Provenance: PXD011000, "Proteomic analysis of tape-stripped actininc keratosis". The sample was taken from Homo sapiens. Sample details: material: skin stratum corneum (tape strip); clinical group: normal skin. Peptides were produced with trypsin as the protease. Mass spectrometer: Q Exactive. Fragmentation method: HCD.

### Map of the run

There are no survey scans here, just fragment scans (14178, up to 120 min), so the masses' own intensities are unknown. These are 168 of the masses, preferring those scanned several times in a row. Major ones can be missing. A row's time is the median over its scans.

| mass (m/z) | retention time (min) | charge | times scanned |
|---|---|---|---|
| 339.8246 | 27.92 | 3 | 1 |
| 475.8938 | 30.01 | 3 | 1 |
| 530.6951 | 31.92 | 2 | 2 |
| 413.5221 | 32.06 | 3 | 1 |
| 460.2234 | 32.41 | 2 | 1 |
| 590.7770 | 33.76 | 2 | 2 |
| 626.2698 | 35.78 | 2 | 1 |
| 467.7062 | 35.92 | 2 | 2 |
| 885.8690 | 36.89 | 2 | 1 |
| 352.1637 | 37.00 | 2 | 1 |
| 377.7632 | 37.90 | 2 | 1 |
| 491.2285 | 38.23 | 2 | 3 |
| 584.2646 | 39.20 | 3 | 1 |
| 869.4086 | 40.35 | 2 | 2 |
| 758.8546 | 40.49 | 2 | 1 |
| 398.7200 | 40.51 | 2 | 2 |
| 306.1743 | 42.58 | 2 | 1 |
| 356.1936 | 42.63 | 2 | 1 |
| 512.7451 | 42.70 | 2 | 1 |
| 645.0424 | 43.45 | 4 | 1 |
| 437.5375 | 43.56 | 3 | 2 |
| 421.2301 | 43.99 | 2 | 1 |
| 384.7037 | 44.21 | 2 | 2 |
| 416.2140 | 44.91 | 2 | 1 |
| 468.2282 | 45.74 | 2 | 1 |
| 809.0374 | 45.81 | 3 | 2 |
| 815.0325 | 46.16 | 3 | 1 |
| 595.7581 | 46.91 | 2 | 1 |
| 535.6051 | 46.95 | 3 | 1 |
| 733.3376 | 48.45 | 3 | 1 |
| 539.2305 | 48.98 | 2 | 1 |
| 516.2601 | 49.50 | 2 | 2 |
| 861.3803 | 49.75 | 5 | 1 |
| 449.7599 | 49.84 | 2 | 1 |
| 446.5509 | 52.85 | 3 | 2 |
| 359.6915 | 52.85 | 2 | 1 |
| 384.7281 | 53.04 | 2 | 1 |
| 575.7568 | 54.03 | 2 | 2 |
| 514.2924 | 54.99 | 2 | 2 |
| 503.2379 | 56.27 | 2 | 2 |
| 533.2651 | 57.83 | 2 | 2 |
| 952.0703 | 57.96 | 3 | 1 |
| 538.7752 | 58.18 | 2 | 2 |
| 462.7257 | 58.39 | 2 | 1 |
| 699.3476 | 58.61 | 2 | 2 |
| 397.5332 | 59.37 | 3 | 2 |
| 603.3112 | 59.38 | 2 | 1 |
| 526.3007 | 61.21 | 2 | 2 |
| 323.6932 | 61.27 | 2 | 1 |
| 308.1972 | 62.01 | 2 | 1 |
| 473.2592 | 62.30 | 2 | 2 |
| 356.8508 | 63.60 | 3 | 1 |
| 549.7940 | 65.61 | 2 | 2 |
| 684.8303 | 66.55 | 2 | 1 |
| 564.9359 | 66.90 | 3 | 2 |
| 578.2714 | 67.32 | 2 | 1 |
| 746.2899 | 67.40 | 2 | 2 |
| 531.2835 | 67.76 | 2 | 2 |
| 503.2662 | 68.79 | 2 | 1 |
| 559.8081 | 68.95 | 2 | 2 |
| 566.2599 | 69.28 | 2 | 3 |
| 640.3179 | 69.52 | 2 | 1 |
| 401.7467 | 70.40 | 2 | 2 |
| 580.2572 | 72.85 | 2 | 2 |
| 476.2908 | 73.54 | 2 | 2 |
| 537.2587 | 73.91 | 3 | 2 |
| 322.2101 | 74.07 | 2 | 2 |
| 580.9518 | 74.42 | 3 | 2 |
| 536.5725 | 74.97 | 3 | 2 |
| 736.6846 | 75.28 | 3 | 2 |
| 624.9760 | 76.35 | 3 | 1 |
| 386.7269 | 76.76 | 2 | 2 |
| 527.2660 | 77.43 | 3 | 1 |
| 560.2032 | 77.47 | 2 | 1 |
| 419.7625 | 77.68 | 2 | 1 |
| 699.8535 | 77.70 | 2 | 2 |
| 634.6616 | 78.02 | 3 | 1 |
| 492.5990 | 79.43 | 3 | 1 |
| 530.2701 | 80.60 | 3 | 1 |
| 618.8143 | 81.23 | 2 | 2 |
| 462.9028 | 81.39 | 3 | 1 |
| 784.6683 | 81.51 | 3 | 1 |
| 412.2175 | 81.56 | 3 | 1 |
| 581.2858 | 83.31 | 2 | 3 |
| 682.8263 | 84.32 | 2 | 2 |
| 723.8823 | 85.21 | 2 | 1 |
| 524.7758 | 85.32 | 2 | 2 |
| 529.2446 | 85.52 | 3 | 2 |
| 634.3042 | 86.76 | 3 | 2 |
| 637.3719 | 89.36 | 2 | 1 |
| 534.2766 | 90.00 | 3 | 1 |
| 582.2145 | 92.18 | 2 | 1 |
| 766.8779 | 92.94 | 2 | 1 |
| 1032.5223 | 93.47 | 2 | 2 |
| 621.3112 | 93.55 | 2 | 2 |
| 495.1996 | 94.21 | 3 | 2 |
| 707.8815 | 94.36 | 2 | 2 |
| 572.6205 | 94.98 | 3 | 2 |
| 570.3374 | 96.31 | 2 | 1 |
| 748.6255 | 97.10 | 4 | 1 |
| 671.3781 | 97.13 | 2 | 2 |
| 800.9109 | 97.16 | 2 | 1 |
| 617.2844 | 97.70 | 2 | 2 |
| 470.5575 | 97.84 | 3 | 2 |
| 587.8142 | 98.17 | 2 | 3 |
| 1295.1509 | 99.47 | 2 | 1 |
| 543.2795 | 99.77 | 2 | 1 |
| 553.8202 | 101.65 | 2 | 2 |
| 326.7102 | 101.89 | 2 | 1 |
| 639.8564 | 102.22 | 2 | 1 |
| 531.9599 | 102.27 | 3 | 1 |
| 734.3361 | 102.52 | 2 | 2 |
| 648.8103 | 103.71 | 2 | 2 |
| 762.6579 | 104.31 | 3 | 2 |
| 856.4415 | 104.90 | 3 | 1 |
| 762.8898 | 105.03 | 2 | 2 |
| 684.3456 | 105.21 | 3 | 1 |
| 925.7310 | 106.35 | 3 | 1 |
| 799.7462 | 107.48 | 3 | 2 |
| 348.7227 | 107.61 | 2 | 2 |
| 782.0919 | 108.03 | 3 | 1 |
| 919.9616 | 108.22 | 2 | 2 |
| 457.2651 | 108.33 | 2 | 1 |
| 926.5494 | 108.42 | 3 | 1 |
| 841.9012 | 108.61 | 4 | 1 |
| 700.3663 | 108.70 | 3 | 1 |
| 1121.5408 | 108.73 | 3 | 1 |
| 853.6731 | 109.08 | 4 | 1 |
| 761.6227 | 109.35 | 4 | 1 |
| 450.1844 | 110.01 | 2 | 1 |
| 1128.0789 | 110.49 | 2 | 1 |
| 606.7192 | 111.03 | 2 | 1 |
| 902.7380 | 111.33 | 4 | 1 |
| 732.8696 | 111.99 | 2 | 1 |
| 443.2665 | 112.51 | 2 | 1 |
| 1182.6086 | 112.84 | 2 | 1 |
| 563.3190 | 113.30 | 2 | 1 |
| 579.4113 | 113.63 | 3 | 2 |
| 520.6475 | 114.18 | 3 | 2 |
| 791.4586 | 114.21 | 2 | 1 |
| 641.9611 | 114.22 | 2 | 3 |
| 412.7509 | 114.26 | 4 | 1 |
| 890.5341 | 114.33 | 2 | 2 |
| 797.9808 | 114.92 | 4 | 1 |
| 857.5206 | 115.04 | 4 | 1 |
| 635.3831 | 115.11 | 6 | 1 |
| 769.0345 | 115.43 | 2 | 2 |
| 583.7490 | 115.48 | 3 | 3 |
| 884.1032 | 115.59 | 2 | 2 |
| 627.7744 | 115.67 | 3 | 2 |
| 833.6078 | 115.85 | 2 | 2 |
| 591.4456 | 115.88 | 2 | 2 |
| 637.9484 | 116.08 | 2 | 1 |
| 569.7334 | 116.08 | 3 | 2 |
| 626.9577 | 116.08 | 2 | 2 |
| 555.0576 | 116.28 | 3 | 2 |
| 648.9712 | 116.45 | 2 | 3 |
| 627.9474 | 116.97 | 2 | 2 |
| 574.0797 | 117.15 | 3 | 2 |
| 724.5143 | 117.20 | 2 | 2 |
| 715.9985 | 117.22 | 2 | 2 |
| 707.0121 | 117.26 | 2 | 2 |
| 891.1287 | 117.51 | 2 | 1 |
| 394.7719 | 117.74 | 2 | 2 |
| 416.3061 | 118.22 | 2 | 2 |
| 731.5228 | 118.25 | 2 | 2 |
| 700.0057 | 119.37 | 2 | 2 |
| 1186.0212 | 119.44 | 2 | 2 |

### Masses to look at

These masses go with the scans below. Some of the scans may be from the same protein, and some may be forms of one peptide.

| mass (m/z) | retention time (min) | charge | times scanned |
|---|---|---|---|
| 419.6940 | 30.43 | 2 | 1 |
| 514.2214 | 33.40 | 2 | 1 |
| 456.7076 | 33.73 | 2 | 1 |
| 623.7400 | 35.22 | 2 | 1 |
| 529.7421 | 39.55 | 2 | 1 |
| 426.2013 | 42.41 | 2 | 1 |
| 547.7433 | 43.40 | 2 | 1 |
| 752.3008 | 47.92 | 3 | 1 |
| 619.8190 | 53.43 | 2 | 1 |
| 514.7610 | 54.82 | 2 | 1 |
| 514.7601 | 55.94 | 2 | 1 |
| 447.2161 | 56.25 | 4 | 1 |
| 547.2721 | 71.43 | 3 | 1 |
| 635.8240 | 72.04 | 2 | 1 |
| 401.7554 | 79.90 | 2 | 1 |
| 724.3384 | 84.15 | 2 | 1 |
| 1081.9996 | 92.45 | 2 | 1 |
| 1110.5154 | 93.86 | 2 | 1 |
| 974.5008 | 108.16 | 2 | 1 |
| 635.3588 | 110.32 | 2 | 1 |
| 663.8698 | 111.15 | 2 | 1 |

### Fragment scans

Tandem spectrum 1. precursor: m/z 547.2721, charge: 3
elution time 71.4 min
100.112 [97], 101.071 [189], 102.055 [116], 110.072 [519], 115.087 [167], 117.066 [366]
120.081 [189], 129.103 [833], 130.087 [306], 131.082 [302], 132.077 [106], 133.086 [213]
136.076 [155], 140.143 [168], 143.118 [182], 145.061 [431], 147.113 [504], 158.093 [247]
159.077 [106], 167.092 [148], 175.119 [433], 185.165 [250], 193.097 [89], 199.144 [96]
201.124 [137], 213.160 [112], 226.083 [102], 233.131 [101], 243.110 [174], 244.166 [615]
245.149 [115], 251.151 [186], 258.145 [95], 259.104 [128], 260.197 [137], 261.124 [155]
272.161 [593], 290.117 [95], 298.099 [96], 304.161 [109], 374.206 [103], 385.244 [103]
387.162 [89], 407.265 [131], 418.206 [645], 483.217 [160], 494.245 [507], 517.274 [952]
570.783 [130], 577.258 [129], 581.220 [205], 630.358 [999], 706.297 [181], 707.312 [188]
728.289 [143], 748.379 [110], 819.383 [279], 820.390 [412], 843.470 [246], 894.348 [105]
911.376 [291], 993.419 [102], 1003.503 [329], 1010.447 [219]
Peak assignments:
* 175.119 = y1
* 304.161 = y2
* 418.206 = y3
* 517.274 = y4
* 630.358 = y5
* 843.470 = y8
* 1003.503 = y9
* 570.783 = y10^2+
* 748.379 = y13^2+
* 145.061 = b2
* 259.104 = b3
* 387.162 = b4
* 911.376 = b9
* 1010.447 = b10
* 158.093 = y1-17
* 483.217 = b5-17
* 894.348 = b9-17
* 993.419 = b10-17
* 117.066 = a2
* 185.165 = int VL-28
* 213.160 = int VL
* 243.110 = int NQ
* 251.151 = int LH
* 298.099 = int HC(+57.02)
* 101.071 = Imm-Q
* 102.055 = Imm-E
* 110.072 = Imm-H
Potential peptides:
* SGNQLHC(+57.02)GGVLVNER 0.99
Source protein: Kallikrein-7 (KLK7, P49862)

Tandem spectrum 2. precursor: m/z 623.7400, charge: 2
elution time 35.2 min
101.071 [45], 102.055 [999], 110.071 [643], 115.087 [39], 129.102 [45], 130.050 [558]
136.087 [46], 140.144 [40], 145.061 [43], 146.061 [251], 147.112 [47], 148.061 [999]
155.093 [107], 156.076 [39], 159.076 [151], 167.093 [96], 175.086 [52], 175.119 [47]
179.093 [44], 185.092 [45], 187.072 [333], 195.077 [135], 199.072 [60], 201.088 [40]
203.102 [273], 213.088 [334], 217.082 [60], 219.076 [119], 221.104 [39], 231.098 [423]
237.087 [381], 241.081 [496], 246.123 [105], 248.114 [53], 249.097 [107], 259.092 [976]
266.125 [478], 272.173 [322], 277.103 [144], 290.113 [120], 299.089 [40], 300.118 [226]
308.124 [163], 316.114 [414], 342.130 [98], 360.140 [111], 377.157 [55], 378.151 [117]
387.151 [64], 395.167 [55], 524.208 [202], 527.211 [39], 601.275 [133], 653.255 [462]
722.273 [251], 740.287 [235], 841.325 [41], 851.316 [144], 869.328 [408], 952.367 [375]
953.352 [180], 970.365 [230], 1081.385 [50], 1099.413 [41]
Peak assignments:
* 148.061 = y1
* 277.103 = y2
* 378.151 = y3
* 266.125 = b2
* 395.167 = b3
* 524.208 = b4
* 653.255 = b5
* 740.287 = b6
* 869.328 = b7
* 1099.413 = b9
* 130.050 = y1-18
* 259.092 = y2-18
* 360.140 = y3-18
* 248.114 = b2-18
* 249.097 = b2-17
* 377.157 = b3-18
* 722.273 = b6-18
* 851.316 = b7-18
* 952.367 = b8-18
* 953.352 = b8-17
* 199.072 = int ES-18
* 203.102 = int ET-28
* 213.088 = int ET-18
* 217.082 = int ES
* 231.098 = int ET
* 387.151 = int QEE
* 101.071 = Imm-Q
* 102.055 = Imm-E
* 110.071 = Imm-H
Potential peptides:
* HQEEESETEE 0.99
Source protein: Filaggrin-2 (FLG2, Q5D862)

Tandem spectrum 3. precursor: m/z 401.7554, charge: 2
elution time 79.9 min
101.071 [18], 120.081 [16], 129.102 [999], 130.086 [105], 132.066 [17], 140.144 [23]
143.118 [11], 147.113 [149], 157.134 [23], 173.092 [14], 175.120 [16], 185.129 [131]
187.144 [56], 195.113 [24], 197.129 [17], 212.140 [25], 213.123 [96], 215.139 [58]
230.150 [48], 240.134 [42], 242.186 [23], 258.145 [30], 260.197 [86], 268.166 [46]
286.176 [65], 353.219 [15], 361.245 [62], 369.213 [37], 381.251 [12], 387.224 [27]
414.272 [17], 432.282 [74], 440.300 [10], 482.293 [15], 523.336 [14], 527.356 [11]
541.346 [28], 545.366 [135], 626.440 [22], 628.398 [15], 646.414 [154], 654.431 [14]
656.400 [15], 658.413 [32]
Peak assignments:
* 147.113 = y1
* 260.197 = y2
* 361.245 = y3
* 432.282 = y4
* 545.366 = y5
* 646.414 = y6
* 258.145 = b2
* 656.400 = b6
* 130.086 = y1-17
* 242.186 = y2-18
* 414.272 = y4-18
* 527.356 = y5-18
* 628.398 = y6-18
* 240.134 = b2-18
* 353.219 = b3-18
* 129.102 = a1
* 230.150 = a2
* 157.134 = int LA-28
* 173.092 = int AT
* 185.129 = int LA
* 187.144 = int TL-28
* 197.129 = int TL-18
* 215.139 = int TL
* 268.166 = int TLA-18
* 286.176 = int TLA
* 387.224 = int TLAT
Potential peptides:
* (+57.02)-VTLATLK 0.85
* another sequence or form 0.15
Source protein: Nucleophosmin (NPM1, P06748)

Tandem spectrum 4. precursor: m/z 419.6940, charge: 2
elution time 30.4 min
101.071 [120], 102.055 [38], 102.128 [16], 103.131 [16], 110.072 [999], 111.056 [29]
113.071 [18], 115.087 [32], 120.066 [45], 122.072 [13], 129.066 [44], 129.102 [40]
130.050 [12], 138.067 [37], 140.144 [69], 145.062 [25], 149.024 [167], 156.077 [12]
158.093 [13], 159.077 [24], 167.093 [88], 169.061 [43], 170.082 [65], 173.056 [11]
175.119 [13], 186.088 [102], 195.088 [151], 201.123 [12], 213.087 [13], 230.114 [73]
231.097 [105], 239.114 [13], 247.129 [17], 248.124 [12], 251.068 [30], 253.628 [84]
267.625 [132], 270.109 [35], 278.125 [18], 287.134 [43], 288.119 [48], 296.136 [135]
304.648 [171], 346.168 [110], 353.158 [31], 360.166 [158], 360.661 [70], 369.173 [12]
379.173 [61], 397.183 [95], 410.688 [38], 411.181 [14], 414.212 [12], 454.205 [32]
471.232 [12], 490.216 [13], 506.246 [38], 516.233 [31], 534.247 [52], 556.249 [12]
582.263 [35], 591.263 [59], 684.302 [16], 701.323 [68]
Peak assignments:
* 120.066 = y1
* 248.124 = y2
* 701.323 = y7
* 195.088 = b2
* 296.136 = b3
* 397.183 = b4
* 534.247 = b5
* 267.625 = b5^2+
* 591.263 = b6
* 360.166 = b7^2+
* 102.055 = y1-18
* 230.114 = y2-18
* 231.097 = y2-17
* 287.134 = y3-18
* 288.119 = y3-17
* 684.302 = y7-17
* 278.125 = b3-18
* 379.173 = b4-18
* 516.233 = b5-18
* 167.093 = a2
* 506.246 = a5
* 410.688 = parent-18^2+
* 411.181 = parent-17^2+
* 158.093 = int GQ-28
* 159.077 = int GT
* 186.088 = int GQ
* 239.114 = int TH
* 101.071 = Imm-Q
* 110.072 = Imm-H
Potential peptides:
* HGTTHGQT 0.99
Source protein: Filaggrin-2 (FLG2, Q5D862)

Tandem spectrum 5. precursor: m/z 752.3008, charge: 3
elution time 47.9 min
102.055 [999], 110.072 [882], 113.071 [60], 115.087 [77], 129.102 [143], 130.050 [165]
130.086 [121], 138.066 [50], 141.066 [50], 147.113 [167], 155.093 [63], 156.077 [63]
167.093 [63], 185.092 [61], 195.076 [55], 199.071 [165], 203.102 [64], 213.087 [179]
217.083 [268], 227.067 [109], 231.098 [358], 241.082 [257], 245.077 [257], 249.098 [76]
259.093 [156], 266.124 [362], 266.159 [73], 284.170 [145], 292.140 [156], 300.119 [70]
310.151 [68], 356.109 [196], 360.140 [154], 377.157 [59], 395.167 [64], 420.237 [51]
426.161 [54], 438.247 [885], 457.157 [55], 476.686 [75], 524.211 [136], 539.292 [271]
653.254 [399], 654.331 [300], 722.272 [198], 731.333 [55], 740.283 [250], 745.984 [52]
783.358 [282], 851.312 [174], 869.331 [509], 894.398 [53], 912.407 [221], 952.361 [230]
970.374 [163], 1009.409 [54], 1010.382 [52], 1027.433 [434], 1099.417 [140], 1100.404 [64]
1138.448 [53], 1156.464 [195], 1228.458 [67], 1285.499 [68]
Against scan 2, the neutral mass is about 1008.42 Da heavier. Recurring here: scan 2's b2, b3, b4, b5, b6, b7 and b9. Moved by the same mass: that scan's y1 to 1156.464 (y10 here).
Peak assignments:
* 147.113 = y1
* 284.170 = y2
* 438.247 = y4
* 539.292 = y5
* 783.358 = y7
* 912.407 = y8
* 1027.433 = y9
* 1156.464 = y10
* 266.124 = b2
* 395.167 = b3
* 524.211 = b4
* 653.254 = b5
* 740.283 = b6
* 869.331 = b7
* 970.374 = b8
* 1099.417 = b9
* 1228.458 = b10
* 129.102 = y1-18
* 130.086 = y1-17
* 266.159 = y2-18
* 420.237 = y4-18
* 894.398 = y8-18
* 1009.409 = y9-18
* 249.098 = b2-17
* 377.157 = b3-18
* 722.272 = b6-18
* 851.312 = b7-18
* 426.161 = b7-18^2+
* 952.361 = b8-18
* 476.686 = b8-18^2+
* 199.071 = int ES-18
* 203.102 = int ET-28
* 213.087 = int ET-18
* 217.083 = int ES
* 227.067 = int ED-18
* 231.098 = int ET
* 241.082 = int EE-18
* 245.077 = int ED
* 259.093 = int EE
* 292.140 = int PGH
* 360.140 = int ETE
* 102.055 = Imm-E
* 110.072 = Imm-H
Potential peptides:
* HQEEESETEEDEEDTPGHK 0.99
Source protein: Filaggrin-2 (FLG2, Q5D862)

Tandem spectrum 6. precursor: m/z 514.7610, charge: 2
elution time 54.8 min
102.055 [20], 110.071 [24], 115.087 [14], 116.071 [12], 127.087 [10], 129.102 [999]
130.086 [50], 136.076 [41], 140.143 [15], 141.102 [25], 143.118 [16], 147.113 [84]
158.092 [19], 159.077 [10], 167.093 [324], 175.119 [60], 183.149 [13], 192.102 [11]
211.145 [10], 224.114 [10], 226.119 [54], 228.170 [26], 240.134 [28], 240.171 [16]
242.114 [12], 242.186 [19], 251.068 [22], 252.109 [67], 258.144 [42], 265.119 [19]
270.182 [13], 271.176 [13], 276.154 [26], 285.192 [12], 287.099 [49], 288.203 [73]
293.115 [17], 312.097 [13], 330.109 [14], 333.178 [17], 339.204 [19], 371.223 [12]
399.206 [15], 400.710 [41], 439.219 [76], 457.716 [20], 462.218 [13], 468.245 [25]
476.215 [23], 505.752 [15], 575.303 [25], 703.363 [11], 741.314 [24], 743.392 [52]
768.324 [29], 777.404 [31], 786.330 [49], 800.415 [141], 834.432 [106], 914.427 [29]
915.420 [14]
Peak assignments:
* 175.119 = y1
* 288.203 = y2
* 777.404 = y7
* 834.432 = y8
* 252.109 = b2
* 741.314 = b7
* 158.092 = y1-17
* 271.176 = y2-17
* 167.093 = a1
* 224.114 = a2
* 505.752 = parent-18^2+
* 102.055 = Imm-E
* 110.071 = Imm-H
Potential peptides:
* (+57.02)-HGSSSVELR 0.55
* H(+57.02)GSSSVELR 0.30
Too few site-determining ions to place the modification firmly.
Source protein: Filaggrin-2 (FLG2, Q5D862)

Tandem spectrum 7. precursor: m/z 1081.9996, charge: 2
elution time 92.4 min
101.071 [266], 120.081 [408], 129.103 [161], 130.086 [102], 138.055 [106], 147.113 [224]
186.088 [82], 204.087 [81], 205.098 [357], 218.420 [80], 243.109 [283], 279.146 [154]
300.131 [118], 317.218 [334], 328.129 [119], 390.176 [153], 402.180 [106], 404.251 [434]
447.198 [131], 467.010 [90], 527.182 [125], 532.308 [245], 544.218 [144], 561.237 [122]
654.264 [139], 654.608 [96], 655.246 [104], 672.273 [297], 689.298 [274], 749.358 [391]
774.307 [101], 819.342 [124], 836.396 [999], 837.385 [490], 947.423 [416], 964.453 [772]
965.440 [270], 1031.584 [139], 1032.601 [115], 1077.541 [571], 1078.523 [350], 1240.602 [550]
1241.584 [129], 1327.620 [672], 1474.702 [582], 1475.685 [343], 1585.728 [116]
Peak assignments:
* 147.113 = y1
* 317.218 = y3
* 404.251 = y4
* 532.308 = y5
* 749.358 = y7
* 836.396 = y8
* 964.453 = y9
* 1077.541 = y10
* 1240.602 = y11
* 1474.702 = y13
* 205.098 = b2
* 390.176 = b4
* 447.198 = b5
* 561.237 = b6
* 689.298 = b7
* 1327.620 = b12
* 129.103 = y1-18
* 130.086 = y1-17
* 947.423 = y9-17
* 1585.728 = y14-17
* 544.218 = b6-17
* 672.273 = b7-17
* 819.342 = b8-17
* 186.088 = int GQ
* 243.109 = int NQ
* 300.131 = int QGN
* 101.071 = Imm-Q
* 120.081 = Imm-F
Potential peptides:
* FGGQGNQFSYIQSGC(+57.02)QSGIK 0.99
Source protein: Filaggrin-2 (FLG2, Q5D862)

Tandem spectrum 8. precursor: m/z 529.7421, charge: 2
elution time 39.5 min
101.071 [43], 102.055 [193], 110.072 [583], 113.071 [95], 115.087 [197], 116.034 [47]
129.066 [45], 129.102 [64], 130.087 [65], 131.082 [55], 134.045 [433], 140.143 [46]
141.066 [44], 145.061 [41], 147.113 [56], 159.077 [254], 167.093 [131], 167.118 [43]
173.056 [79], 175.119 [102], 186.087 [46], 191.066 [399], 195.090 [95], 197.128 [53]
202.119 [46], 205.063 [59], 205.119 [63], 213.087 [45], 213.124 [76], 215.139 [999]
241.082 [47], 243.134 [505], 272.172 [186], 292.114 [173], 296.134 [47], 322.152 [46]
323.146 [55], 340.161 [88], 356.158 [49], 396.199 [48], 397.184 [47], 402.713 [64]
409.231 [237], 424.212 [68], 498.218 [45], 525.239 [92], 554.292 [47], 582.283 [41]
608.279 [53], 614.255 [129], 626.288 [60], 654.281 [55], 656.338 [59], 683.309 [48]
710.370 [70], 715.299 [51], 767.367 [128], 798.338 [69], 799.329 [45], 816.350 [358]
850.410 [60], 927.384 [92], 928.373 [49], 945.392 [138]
Peak assignments:
* 134.045 = y1
* 191.066 = y2
* 292.114 = y3
* 614.255 = y6
* 715.299 = y7
* 816.350 = y8
* 945.392 = y9
* 243.134 = b2
* 582.283 = b5
* 767.367 = b7
* 116.034 = y1-18
* 173.056 = y2-18
* 798.338 = y8-18
* 799.329 = y8-17
* 927.384 = y9-18
* 928.373 = y9-17
* 850.410 = b8-18
* 215.139 = a2
* 554.292 = a5
* 131.082 = int TG-28
* 141.066 = int TG-18
* 159.077 = int TG
* 186.087 = int GQ
* 296.134 = int THG
* 322.152 = int TTH-18
* 323.146 = int HGQ
* 340.161 = int TTH
* 397.184 = int TTHG
* 101.071 = Imm-Q
* 102.055 = Imm-E
* 110.072 = Imm-H
Potential peptides:
* LETTHGQTGD 0.99
Source protein: Filaggrin-2 (FLG2, Q5D862)

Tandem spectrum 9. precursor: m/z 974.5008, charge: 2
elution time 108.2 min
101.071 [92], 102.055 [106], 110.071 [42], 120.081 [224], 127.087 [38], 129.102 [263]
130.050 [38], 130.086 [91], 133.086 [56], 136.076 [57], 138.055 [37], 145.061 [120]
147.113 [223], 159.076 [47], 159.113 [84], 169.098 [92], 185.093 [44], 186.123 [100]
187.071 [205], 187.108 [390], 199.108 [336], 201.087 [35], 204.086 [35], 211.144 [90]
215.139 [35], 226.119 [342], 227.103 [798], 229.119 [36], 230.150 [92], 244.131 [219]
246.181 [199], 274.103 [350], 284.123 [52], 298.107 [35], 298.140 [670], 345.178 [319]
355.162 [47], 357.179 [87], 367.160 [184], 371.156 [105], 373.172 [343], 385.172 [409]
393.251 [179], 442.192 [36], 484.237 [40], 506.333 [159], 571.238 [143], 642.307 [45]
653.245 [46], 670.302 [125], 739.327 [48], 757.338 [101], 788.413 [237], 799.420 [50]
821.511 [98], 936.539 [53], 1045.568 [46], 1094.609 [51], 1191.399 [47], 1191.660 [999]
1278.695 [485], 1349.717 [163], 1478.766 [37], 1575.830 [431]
Peak assignments:
* 147.113 = y1
* 246.181 = y2
* 393.251 = y3
* 506.333 = y4
* 821.511 = y7
* 936.539 = y8
* 1094.609 = y10
* 1191.660 = y11
* 1278.695 = y12
* 1349.717 = y13
* 1478.766 = y14
* 1575.830 = y15
* 788.413 = y15^2+
* 187.108 = b2
* 244.131 = b3
* 373.172 = b4
* 670.302 = b7
* 757.338 = b8
* 129.102 = y1-18
* 130.086 = y1-17
* 169.098 = b2-18
* 226.119 = b3-18
* 355.162 = b4-18
* 739.327 = b8-18
* 159.113 = a2
* 345.178 = a4
* 642.307 = a7
* 145.061 = int SG
* 159.076 = int AS
* 185.093 = int SP
* 187.071 = int GE
* 199.108 = int EP-28
* 201.087 = int EA
* 215.139 = int TI
* 227.103 = int EP
* 274.103 = int SGE
* 284.123 = int GEP
* 298.140 = int PEA
* 371.156 = int SGEP
* 385.172 = int PEAS
* 102.055 = Imm-E
* 120.081 = Imm-F
Potential peptides:
* VSGEPEASPSADTTILFVK 0.99
Source protein: Translocon-associated protein subunit alpha (SSR1, P43307)

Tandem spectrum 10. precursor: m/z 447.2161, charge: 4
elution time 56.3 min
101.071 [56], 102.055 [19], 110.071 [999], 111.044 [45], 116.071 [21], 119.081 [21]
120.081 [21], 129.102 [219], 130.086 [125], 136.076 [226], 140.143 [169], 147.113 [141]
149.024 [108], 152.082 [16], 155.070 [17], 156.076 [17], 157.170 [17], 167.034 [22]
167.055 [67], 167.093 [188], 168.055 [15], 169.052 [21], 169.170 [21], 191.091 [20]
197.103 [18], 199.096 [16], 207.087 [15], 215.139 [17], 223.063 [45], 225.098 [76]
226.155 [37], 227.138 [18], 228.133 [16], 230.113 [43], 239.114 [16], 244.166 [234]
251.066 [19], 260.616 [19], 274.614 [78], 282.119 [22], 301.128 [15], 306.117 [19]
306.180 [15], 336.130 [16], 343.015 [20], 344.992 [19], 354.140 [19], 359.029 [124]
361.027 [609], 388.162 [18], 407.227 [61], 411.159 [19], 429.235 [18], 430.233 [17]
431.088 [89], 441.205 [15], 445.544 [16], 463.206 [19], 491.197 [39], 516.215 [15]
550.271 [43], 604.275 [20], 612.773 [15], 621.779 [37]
Peak assignments:
* 147.113 = y1
* 244.166 = y2
* 407.227 = y3
* 550.271 = y14^3+
* 225.098 = b2
* 354.140 = b3
* 491.197 = b4
* 604.275 = b5
* 621.779 = b11^2+
* 129.102 = y1-18
* 130.086 = y1-17
* 226.155 = y2-18
* 227.138 = y2-17
* 207.087 = b2-18
* 336.130 = b3-18
* 441.205 = b7-18^2+
* 612.773 = b11-18^2+
* 197.103 = a2
* 463.206 = a4
* 230.113 = int TQ
* 282.119 = int GSH
* 301.128 = int HY
* 388.162 = int SHY
* 101.071 = Imm-Q
* 102.055 = Imm-E
* 110.071 = Imm-H
* 136.076 = Imm-Y
Potential peptides:
* HSEHIH(+57.02)TQAGSHYPK 0.30
* HSEHIHTQAGSH(+57.02)YPK 0.25
* HSEH(+57.02)IHTQAGSHYPK 0.15
* another sequence or form 0.30
Too few site-determining ions to place the modification firmly.
Source protein: Filaggrin-2 (FLG2, Q5D862), if the peptide is right

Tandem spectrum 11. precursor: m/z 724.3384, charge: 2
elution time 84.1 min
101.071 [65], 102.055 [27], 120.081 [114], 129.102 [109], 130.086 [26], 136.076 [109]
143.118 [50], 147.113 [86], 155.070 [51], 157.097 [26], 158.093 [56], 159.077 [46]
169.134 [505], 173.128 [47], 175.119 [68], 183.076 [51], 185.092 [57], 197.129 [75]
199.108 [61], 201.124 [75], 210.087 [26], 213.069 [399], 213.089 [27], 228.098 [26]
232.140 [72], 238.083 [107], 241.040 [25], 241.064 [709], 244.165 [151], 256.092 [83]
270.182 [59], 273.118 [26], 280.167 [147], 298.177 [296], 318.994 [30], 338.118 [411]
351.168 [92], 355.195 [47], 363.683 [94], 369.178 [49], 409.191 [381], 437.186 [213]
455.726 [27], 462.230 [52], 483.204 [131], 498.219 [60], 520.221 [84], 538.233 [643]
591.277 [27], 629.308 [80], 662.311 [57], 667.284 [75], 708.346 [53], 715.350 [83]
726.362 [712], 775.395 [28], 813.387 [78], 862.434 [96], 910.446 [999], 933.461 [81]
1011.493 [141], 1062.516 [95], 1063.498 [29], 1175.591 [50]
Peak assignments:
* 147.113 = y1
* 244.165 = y2
* 629.308 = y5
* 726.362 = y6
* 363.683 = y6^2+
* 813.387 = y7
* 910.446 = y8
* 455.726 = y8^2+
* 1011.493 = y9
* 241.064 = b2
* 338.118 = b3
* 437.186 = b4
* 538.233 = b5
* 129.102 = y1-18
* 130.086 = y1-17
* 355.195 = y3-17
* 520.221 = b5-18
* 213.069 = a2
* 409.191 = a4
* 157.097 = int PS-28
* 169.134 = int PV-28
* 173.128 = int VT-28
* 185.092 = int PS
* 197.129 = int PV
* 199.108 = int TP
* 201.124 = int VT
* 280.167 = int PVT-18
* 298.177 = int PVT
* 483.204 = int PPC(+57.02)Q
* 667.284 = int PSPPC(+57.02)Q
* 101.071 = Imm-Q
Potential peptides:
* C(+39.99)PPVTPSPPC(+57.02)QPK 0.75
* another sequence or form 0.25
Source protein: Small proline-rich protein 2E (SPRR2E, P22531) (or a close relative), if the peptide is right

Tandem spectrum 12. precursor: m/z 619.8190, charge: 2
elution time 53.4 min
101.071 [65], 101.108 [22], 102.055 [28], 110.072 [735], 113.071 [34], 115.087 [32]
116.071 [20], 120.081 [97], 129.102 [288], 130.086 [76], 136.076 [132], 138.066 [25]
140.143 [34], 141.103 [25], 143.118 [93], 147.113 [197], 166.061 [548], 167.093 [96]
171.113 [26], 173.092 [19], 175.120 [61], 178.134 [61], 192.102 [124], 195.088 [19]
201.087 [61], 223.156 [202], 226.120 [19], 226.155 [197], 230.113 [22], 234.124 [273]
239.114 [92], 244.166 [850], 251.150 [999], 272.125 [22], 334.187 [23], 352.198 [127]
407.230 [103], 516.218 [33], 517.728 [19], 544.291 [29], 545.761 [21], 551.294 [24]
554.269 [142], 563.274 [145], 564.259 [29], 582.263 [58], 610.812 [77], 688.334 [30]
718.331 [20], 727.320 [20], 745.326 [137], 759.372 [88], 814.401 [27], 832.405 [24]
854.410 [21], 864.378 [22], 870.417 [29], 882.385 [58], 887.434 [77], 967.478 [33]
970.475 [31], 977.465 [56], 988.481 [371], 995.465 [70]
Peak assignments:
* 147.113 = y1
* 244.166 = y2
* 407.230 = y3
* 544.291 = y4
* 688.334 = y6
* 759.372 = y7
* 887.434 = y8
* 988.481 = y9
* 563.274 = y10^2+
* 251.150 = b2
* 352.198 = b3
* 551.294 = b5
* 832.405 = b8
* 995.465 = b9
* 129.102 = y1-18
* 130.086 = y1-17
* 226.155 = y2-18
* 870.417 = y8-17
* 970.475 = y9-18
* 554.269 = y10-18^2+
* 334.187 = b3-18
* 814.401 = b8-18
* 977.465 = b9-18
* 223.156 = a2
* 967.478 = a9
* 610.812 = parent-18^2+
* 230.113 = int TQ
* 239.114 = int HT
* 101.071 = Imm-Q
* 101.108 = Imm-K
* 110.072 = Imm-H
* 136.076 = Imm-Y
Potential peptides:
* IHTQAGSHYPK 0.99
Source protein: Filaggrin-2 (FLG2, Q5D862)

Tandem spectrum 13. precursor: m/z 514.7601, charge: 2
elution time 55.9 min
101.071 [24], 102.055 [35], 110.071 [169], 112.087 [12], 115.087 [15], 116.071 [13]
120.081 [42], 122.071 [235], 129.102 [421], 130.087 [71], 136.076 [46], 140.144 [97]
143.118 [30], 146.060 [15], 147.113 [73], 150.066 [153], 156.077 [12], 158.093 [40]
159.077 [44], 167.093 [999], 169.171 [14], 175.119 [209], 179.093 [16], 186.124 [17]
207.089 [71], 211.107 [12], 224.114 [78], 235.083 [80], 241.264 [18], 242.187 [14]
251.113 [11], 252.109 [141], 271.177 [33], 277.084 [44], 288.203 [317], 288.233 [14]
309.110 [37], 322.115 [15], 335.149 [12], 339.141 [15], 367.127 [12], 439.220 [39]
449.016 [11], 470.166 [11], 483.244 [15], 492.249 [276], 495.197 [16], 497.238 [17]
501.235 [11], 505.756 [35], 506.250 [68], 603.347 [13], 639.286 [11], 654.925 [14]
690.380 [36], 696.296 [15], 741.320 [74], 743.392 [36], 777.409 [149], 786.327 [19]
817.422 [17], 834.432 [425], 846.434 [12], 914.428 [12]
Peak assignments:
* 175.119 = y1
* 288.203 = y2
* 603.347 = y5
* 690.380 = y6
* 777.409 = y7
* 834.432 = y8
* 252.109 = b2
* 339.141 = b3
* 741.320 = b7
* 158.093 = y1-17
* 271.177 = y2-17
* 495.197 = b5-18
* 167.093 = a1
* 224.114 = a2
* 505.756 = parent-18^2+
* 506.250 = parent-17^2+
* 102.055 = Imm-E
* 110.071 = Imm-H
* 112.087 = Imm-R-17
Potential peptides:
* (+57.02)-HGSSSVELR 0.50
* H(+57.02)GSSSVELR 0.40
Too few site-determining ions to place the modification firmly.
Source protein: Filaggrin-2 (FLG2, Q5D862)

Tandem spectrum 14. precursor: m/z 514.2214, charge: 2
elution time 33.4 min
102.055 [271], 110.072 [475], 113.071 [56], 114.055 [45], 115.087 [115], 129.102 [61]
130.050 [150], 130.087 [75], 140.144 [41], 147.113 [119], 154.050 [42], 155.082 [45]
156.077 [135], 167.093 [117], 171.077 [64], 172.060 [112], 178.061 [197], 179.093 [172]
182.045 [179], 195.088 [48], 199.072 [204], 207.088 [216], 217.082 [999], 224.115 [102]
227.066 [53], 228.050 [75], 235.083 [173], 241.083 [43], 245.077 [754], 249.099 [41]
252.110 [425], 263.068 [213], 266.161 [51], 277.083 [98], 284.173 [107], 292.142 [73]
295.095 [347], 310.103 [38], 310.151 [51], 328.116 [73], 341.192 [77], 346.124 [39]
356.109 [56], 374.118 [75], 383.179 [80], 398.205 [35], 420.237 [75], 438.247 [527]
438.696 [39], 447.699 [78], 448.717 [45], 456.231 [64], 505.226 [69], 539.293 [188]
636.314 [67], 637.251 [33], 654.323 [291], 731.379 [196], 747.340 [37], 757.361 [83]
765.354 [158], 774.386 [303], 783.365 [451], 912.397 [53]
Relative to scan 5, the neutral mass is about 1227.45 Da lighter. The peaks in common include scan 5's y1, y2, y4, y5, y7 and y8.
Peak assignments:
* 147.113 = y1
* 284.173 = y2
* 341.192 = y3
* 438.247 = y4
* 539.293 = y5
* 654.323 = y6
* 783.365 = y7
* 912.397 = y8
* 245.077 = b2
* 374.118 = b3
* 129.102 = y1-18
* 130.087 = y1-17
* 266.161 = y2-18
* 420.237 = y4-18
* 636.314 = y6-18
* 765.354 = y7-18
* 383.179 = y7-18^2+
* 447.699 = y8-18^2+
* 227.066 = b2-18
* 356.109 = b3-18
* 217.082 = a2
* 346.124 = a3
* 155.082 = int PG
* 167.093 = int GH-28
* 195.088 = int GH
* 292.142 = int PGH
* 102.055 = Imm-E
* 110.072 = Imm-H
Potential peptides:
* DEEDTPGHK 0.99
Source protein: Filaggrin-2 (FLG2, Q5D862)

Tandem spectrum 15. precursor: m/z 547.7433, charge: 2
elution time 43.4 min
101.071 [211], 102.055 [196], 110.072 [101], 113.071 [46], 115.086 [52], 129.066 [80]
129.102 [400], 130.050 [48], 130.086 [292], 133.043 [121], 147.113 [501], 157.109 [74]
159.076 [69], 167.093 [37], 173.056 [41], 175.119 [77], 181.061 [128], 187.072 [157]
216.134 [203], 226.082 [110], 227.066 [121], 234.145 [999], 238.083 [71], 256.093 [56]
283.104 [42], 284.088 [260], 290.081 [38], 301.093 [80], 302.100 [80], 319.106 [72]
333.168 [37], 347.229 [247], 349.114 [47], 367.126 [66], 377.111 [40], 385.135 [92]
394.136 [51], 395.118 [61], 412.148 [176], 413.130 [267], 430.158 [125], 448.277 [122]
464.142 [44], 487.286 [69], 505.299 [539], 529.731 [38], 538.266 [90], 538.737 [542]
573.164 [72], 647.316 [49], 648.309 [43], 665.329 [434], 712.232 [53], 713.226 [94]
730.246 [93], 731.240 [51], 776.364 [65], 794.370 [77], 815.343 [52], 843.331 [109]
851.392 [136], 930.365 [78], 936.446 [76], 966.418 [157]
Peak assignments:
* 147.113 = y1
* 234.145 = y2
* 347.229 = y3
* 448.277 = y4
* 505.299 = y5
* 665.329 = y6
* 333.168 = y6^2+
* 794.370 = y7
* 851.392 = y8
* 966.418 = y9
* 430.158 = b4
* 129.102 = y1-18
* 130.086 = y1-17
* 216.134 = y2-18
* 487.286 = y5-18
* 647.316 = y6-18
* 648.309 = y6-17
* 776.364 = y7-18
* 226.082 = b2-18
* 227.066 = b2-17
* 283.104 = b3-18
* 284.088 = b3-17
* 412.148 = b4-18
* 413.130 = b4-17
* 573.164 = b5-17
* 730.246 = b7-18
* 843.331 = b8-18
* 930.365 = b9-18
* 101.071 = a1
* 538.737 = parent-18^2+
* 159.076 = int GT
* 173.056 = int DG
* 187.072 = int GE
* 290.081 = int EC(+57.02)
* 302.100 = int DGE
* 319.106 = int C(+57.02)GT
* 102.055 = Imm-E
* 133.043 = Imm-C(cam)
Potential peptides:
* QDGEC(+57.02)GTLSK 0.99
Source protein: Filaggrin-2 (FLG2, Q5D862)

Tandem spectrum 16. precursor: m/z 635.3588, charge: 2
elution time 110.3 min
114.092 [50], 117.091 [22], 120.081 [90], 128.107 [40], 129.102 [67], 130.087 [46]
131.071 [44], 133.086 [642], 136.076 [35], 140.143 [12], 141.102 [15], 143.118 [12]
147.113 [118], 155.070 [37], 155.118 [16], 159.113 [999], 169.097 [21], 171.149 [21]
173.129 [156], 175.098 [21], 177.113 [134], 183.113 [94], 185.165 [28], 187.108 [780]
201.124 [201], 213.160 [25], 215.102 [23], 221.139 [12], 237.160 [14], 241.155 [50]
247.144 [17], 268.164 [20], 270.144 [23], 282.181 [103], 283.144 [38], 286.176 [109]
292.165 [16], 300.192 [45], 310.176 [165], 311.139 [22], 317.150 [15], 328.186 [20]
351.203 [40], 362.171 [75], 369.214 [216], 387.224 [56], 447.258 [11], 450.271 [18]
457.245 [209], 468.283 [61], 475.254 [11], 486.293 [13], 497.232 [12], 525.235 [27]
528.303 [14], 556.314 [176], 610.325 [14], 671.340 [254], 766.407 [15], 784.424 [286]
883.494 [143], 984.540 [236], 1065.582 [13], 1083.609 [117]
Peak assignments:
* 147.113 = y1
* 310.176 = y2
* 457.245 = y3
* 556.314 = y4
* 671.340 = y5
* 784.424 = y6
* 883.494 = y7
* 984.540 = y8
* 1083.609 = y9
* 187.108 = b2
* 286.176 = b3
* 387.224 = b4
* 486.293 = b5
* 129.102 = y1-18
* 130.087 = y1-17
* 292.165 = y2-18
* 766.407 = y6-18
* 169.097 = b2-18
* 268.164 = b3-18
* 369.214 = b4-18
* 468.283 = b5-18
* 159.113 = a2
* 173.129 = int VT-28
* 183.113 = int VT-18
* 185.165 = int VI-28
* 201.124 = int VT
* 213.160 = int VI
* 215.102 = int DV
* 247.144 = int VF
* 282.181 = int VVT-18
* 283.144 = int FY-28
* 300.192 = int VVT
* 311.139 = int FY
* 328.186 = int VID
* 362.171 = int DVF
* 475.254 = int IDVF
* 525.235 = int DVFY
* 120.081 = Imm-F
* 136.076 = Imm-Y
Potential peptides:
* SVVTVIDVFYK 0.99
Source protein: Filaggrin-2 (FLG2, Q5D862)

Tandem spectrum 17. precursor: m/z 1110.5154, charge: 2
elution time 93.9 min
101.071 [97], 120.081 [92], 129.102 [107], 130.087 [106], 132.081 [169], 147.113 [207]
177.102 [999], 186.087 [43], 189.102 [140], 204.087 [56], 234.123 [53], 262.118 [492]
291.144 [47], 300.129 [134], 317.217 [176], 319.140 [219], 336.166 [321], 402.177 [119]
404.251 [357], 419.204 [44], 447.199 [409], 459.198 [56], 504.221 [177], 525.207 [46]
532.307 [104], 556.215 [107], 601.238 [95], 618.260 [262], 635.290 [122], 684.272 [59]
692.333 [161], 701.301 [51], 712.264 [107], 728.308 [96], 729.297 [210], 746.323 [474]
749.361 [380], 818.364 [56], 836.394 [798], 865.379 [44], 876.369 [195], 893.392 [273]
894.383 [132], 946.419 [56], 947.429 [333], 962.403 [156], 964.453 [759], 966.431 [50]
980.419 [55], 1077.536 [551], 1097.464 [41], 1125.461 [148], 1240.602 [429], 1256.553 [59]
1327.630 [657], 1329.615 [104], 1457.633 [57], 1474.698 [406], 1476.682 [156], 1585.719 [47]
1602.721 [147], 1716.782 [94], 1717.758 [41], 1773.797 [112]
Peak assignments:
* 147.113 = y1
* 317.217 = y3
* 404.251 = y4
* 532.307 = y5
* 692.333 = y6
* 749.361 = y7
* 836.394 = y8
* 964.453 = y9
* 1077.536 = y10
* 1240.602 = y11
* 1327.630 = y12
* 1474.698 = y13
* 1716.782 = y15
* 262.118 = b2
* 319.140 = b3
* 447.199 = b4
* 504.221 = b5
* 618.260 = b6
* 746.323 = b7
* 893.392 = b8
* 980.419 = b9
* 1256.553 = b11
* 129.102 = y1-18
* 130.087 = y1-17
* 947.429 = y9-17
* 1585.719 = y14-17
* 601.238 = b6-17
* 728.308 = b7-18
* 729.297 = b7-17
* 876.369 = b8-17
* 962.403 = b9-18
* 1125.461 = b10-18
* 177.102 = a1
* 234.123 = a2
* 291.144 = a3
* 419.204 = a4
* 186.087 = int GQ
* 300.129 = int QGN
* 101.071 = Imm-Q
* 120.081 = Imm-F
Potential peptides:
* (+57.02)-FGGQGNQFSYIQSGC(+57.02)QSGIK 0.40
* another sequence or form 0.60
Source protein: Filaggrin-2 (FLG2, Q5D862), if the peptide is right

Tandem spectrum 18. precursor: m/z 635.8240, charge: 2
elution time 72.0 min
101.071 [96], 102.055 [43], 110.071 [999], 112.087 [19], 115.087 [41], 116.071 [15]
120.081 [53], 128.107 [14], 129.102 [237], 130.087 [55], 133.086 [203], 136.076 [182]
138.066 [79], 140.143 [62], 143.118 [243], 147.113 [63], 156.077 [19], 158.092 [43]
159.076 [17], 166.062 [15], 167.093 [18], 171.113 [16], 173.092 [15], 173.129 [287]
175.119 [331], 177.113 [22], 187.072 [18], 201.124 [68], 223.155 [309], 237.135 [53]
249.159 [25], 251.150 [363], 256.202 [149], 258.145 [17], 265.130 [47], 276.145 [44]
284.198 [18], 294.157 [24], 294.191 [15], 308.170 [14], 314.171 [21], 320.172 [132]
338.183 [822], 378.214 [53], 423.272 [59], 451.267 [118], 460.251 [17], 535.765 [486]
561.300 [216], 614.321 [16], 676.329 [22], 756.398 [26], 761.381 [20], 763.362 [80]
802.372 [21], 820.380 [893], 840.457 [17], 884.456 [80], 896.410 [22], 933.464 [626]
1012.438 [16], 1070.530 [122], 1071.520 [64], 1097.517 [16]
Peak assignments:
* 175.119 = y1
* 460.251 = y4
* 561.300 = y5
* 676.329 = y6
* 763.362 = y7
* 820.380 = y8
* 933.464 = y9
* 1070.530 = y10
* 535.765 = y10^2+
* 201.124 = b2
* 338.183 = b3
* 451.267 = b4
* 158.092 = y1-17
* 802.372 = y8-18
* 320.172 = b3-18
* 173.129 = a2
* 423.272 = a4
* 143.118 = int LG-28
* 171.113 = int LG
* 223.155 = int HL-28
* 237.135 = int VH
* 251.150 = int HL
* 258.145 = int LGS
* 308.170 = int HLG
* 110.071 = Imm-H
* 112.087 = Imm-R-17
Potential peptides:
* TVHLGSDTLGDR 0.99
Source protein: Kallikrein-7 (KLK7, P49862)

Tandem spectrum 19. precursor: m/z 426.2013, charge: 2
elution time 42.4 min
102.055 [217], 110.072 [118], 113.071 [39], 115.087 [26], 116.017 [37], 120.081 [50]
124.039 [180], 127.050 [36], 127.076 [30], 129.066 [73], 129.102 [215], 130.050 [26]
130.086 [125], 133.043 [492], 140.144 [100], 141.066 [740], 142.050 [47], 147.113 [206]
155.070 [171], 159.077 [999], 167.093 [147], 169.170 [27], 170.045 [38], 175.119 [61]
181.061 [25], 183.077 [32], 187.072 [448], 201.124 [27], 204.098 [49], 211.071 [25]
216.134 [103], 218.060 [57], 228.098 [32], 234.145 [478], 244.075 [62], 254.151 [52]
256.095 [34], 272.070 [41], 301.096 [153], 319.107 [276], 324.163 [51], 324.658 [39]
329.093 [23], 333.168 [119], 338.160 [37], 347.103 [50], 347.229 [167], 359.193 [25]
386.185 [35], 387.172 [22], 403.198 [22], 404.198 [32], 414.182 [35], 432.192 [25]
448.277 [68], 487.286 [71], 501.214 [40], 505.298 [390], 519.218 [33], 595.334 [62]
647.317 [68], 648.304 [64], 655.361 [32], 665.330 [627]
Against scan 15, this peptide measures about 243.08 Da lighter. The peaks in common include that scan's y1, y2, y3, y4, y5, y6 and y6^2+. Moved by the same mass: scan 15's b4 to 187.072 (b2 here).
Peak assignments:
* 147.113 = y1
* 234.145 = y2
* 347.229 = y3
* 448.277 = y4
* 505.298 = y5
* 665.330 = y6
* 333.168 = y6^2+
* 187.072 = b2
* 347.103 = b3
* 129.102 = y1-18
* 130.086 = y1-17
* 216.134 = y2-18
* 487.286 = y5-18
* 647.317 = y6-18
* 648.304 = y6-17
* 324.163 = y6-18^2+
* 324.658 = y6-17^2+
* 329.093 = b3-18
* 159.077 = a2
* 319.107 = a3
* 201.124 = int LS
* 218.060 = int C(+57.02)G
* 359.193 = int GTLS
* 432.192 = int C(+57.02)GTL
* 102.055 = Imm-E
* 133.043 = Imm-C(cam)
Potential peptides:
* GEC(+57.02)GTLSK 0.99
Source protein: Filaggrin-2 (FLG2, Q5D862)

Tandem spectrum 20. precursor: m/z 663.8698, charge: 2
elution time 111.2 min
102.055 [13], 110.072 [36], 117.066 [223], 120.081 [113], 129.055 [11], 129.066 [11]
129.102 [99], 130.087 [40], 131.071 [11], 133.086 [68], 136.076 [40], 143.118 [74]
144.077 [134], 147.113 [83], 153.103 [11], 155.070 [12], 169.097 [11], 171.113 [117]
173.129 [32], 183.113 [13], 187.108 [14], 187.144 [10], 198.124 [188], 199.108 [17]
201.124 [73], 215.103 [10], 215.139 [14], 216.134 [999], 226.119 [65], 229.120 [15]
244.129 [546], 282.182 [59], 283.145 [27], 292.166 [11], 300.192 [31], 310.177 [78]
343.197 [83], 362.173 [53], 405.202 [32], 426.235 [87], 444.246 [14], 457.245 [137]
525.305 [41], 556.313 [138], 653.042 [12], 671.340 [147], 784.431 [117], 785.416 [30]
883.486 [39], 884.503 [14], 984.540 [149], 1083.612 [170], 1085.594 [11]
Relative to scan 16, the neutral mass is about 57.02 Da heavier. Shared peaks include scan 16's y2, y3, y4, y5, y6, y7, y8 and y9. Moved by the same mass: that scan's b2 to 244.129, b3 to 343.197, b4 to 444.246.
Peak assignments:
* 147.113 = y1
* 310.177 = y2
* 457.245 = y3
* 556.313 = y4
* 671.340 = y5
* 784.431 = y6
* 883.486 = y7
* 984.540 = y8
* 1083.612 = y9
* 244.129 = b2
* 343.197 = b3
* 444.246 = b4
* 129.102 = y1-18
* 130.087 = y1-17
* 292.166 = y2-18
* 226.119 = b2-18
* 426.235 = b4-18
* 525.305 = b5-18
* 117.066 = a1
* 216.134 = a2
* 173.129 = int VT-28
* 183.113 = int VT-18
* 187.108 = int DV-28
* 201.124 = int VT
* 215.103 = int DV
* 229.120 = int ID
* 282.182 = int VVT-18
* 300.192 = int VVT
* 362.173 = int DVF
* 120.081 = Imm-F
* 136.076 = Imm-Y
Potential peptides:
* (+57.02)-SVVTVIDVFYK 0.70
* another sequence or form 0.30
Source protein: Filaggrin-2 (FLG2, Q5D862), if the peptide is right

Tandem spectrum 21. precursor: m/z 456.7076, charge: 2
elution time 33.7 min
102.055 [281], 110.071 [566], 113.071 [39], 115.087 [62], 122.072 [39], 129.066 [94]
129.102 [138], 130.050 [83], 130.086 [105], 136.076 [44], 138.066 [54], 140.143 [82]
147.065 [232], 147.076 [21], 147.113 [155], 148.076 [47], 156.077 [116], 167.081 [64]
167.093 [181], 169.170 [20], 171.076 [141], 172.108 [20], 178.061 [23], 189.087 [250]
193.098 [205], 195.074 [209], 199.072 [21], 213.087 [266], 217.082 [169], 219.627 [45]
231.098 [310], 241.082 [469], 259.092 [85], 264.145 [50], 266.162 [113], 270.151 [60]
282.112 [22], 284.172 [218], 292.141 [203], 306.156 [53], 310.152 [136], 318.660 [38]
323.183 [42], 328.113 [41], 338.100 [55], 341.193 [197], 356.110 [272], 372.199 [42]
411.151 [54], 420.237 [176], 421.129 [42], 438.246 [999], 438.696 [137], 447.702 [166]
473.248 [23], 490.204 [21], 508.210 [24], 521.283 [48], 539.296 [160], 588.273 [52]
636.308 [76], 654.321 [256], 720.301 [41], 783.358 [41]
Compared with scan 14, this peptide measures about 115.03 Da lighter. The peaks in common include scan 14's y1, y2, y3, y4, y5, y6 and y7. Moved by the same mass: scan 14's b3 to 259.092 (b2 here).
Peak assignments:
* 147.113 = y1
* 284.172 = y2
* 341.193 = y3
* 438.246 = y4
* 219.627 = y4^2+
* 539.296 = y5
* 270.151 = y5^2+
* 654.321 = y6
* 783.358 = y7
* 259.092 = b2
* 129.102 = y1-18
* 130.086 = y1-17
* 266.162 = y2-18
* 323.183 = y3-18
* 420.237 = y4-18
* 521.283 = y5-18
* 636.308 = y6-18
* 318.660 = y6-18^2+
* 241.082 = b2-18
* 356.110 = b3-18
* 102.055 = a1
* 231.098 = a2
* 447.702 = parent-18^2+
* 189.087 = int DT-28
* 199.072 = int DT-18
* 217.082 = int DT
* 292.141 = int PGH
* 110.071 = Imm-H
Potential peptides:
* EEDTPGHK 0.99
Source protein: Filaggrin-2 (FLG2, Q5D862)

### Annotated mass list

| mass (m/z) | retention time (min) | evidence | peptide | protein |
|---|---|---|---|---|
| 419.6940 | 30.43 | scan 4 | HGTTHGQT | FLG2 |
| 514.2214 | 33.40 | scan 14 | DEEDTPGHK | FLG2 |
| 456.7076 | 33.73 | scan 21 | EEDTPGHK | FLG2 |
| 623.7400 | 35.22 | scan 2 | HQEEESETEE | FLG2 |
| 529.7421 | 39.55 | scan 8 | LETTHGQTGD | FLG2 |
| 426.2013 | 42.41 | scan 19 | GEC(+57.02)GTLSK | FLG2 |
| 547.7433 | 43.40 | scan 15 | QDGEC(+57.02)GTLSK | FLG2 |
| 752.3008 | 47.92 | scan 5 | HQEEESETEEDEEDTPGHK | FLG2 |
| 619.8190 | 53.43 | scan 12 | IHTQAGSHYPK | FLG2 |
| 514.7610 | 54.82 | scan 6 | (+57.02)-HGSSSVELR (site uncertain) | FLG2 |
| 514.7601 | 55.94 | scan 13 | (+57.02)-HGSSSVELR (site uncertain) | FLG2 |
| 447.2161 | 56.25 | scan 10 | HSEHIH(+57.02)TQAGSHYPK (only a guess) | FLG2, if the peptide is right |
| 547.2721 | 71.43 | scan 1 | SGNQLHC(+57.02)GGVLVNER | KLK7 |
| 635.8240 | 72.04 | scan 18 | TVHLGSDTLGDR | KLK7 |
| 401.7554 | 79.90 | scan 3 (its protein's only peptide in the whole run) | (+57.02)-VTLATLK | NPM1 (rests on one peptide) |
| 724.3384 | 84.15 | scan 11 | C(+39.99)PPVTPSPPC(+57.02)QPK (uncertain) | SPRR2E (or a close relative), if the peptide is right |
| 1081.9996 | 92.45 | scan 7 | FGGQGNQFSYIQSGC(+57.02)QSGIK | FLG2 |
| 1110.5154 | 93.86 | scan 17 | (+57.02)-FGGQGNQFSYIQSGC(+57.02)QSGIK (only a guess) | FLG2, if the peptide is right |
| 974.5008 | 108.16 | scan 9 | VSGEPEASPSADTTILFVK | SSR1 |
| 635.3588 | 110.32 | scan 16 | SVVTVIDVFYK | FLG2 |
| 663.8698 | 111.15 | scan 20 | (+57.02)-SVVTVIDVFYK (uncertain) | FLG2, if the peptide is right |

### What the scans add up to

- Scans 1 and 18: 2 peptides of Kallikrein-7 (KLK7, P49862). These scans cover residues 49-63 and 77-88 of its 253 residues.
- Scans 2, 4, 5, 6, 7, 8, 12, 13, 14, 15, 16, 19 and 21: 12 peptides of Filaggrin-2 (FLG2, Q5D862). These scans cover residues 7-17, 21-30, 108-126, 197-205, 303-322, 1292-1302, 1465-1472 and 2294-2303 of its 2391 residues. Scans 10, 17 and 20 may belong here too.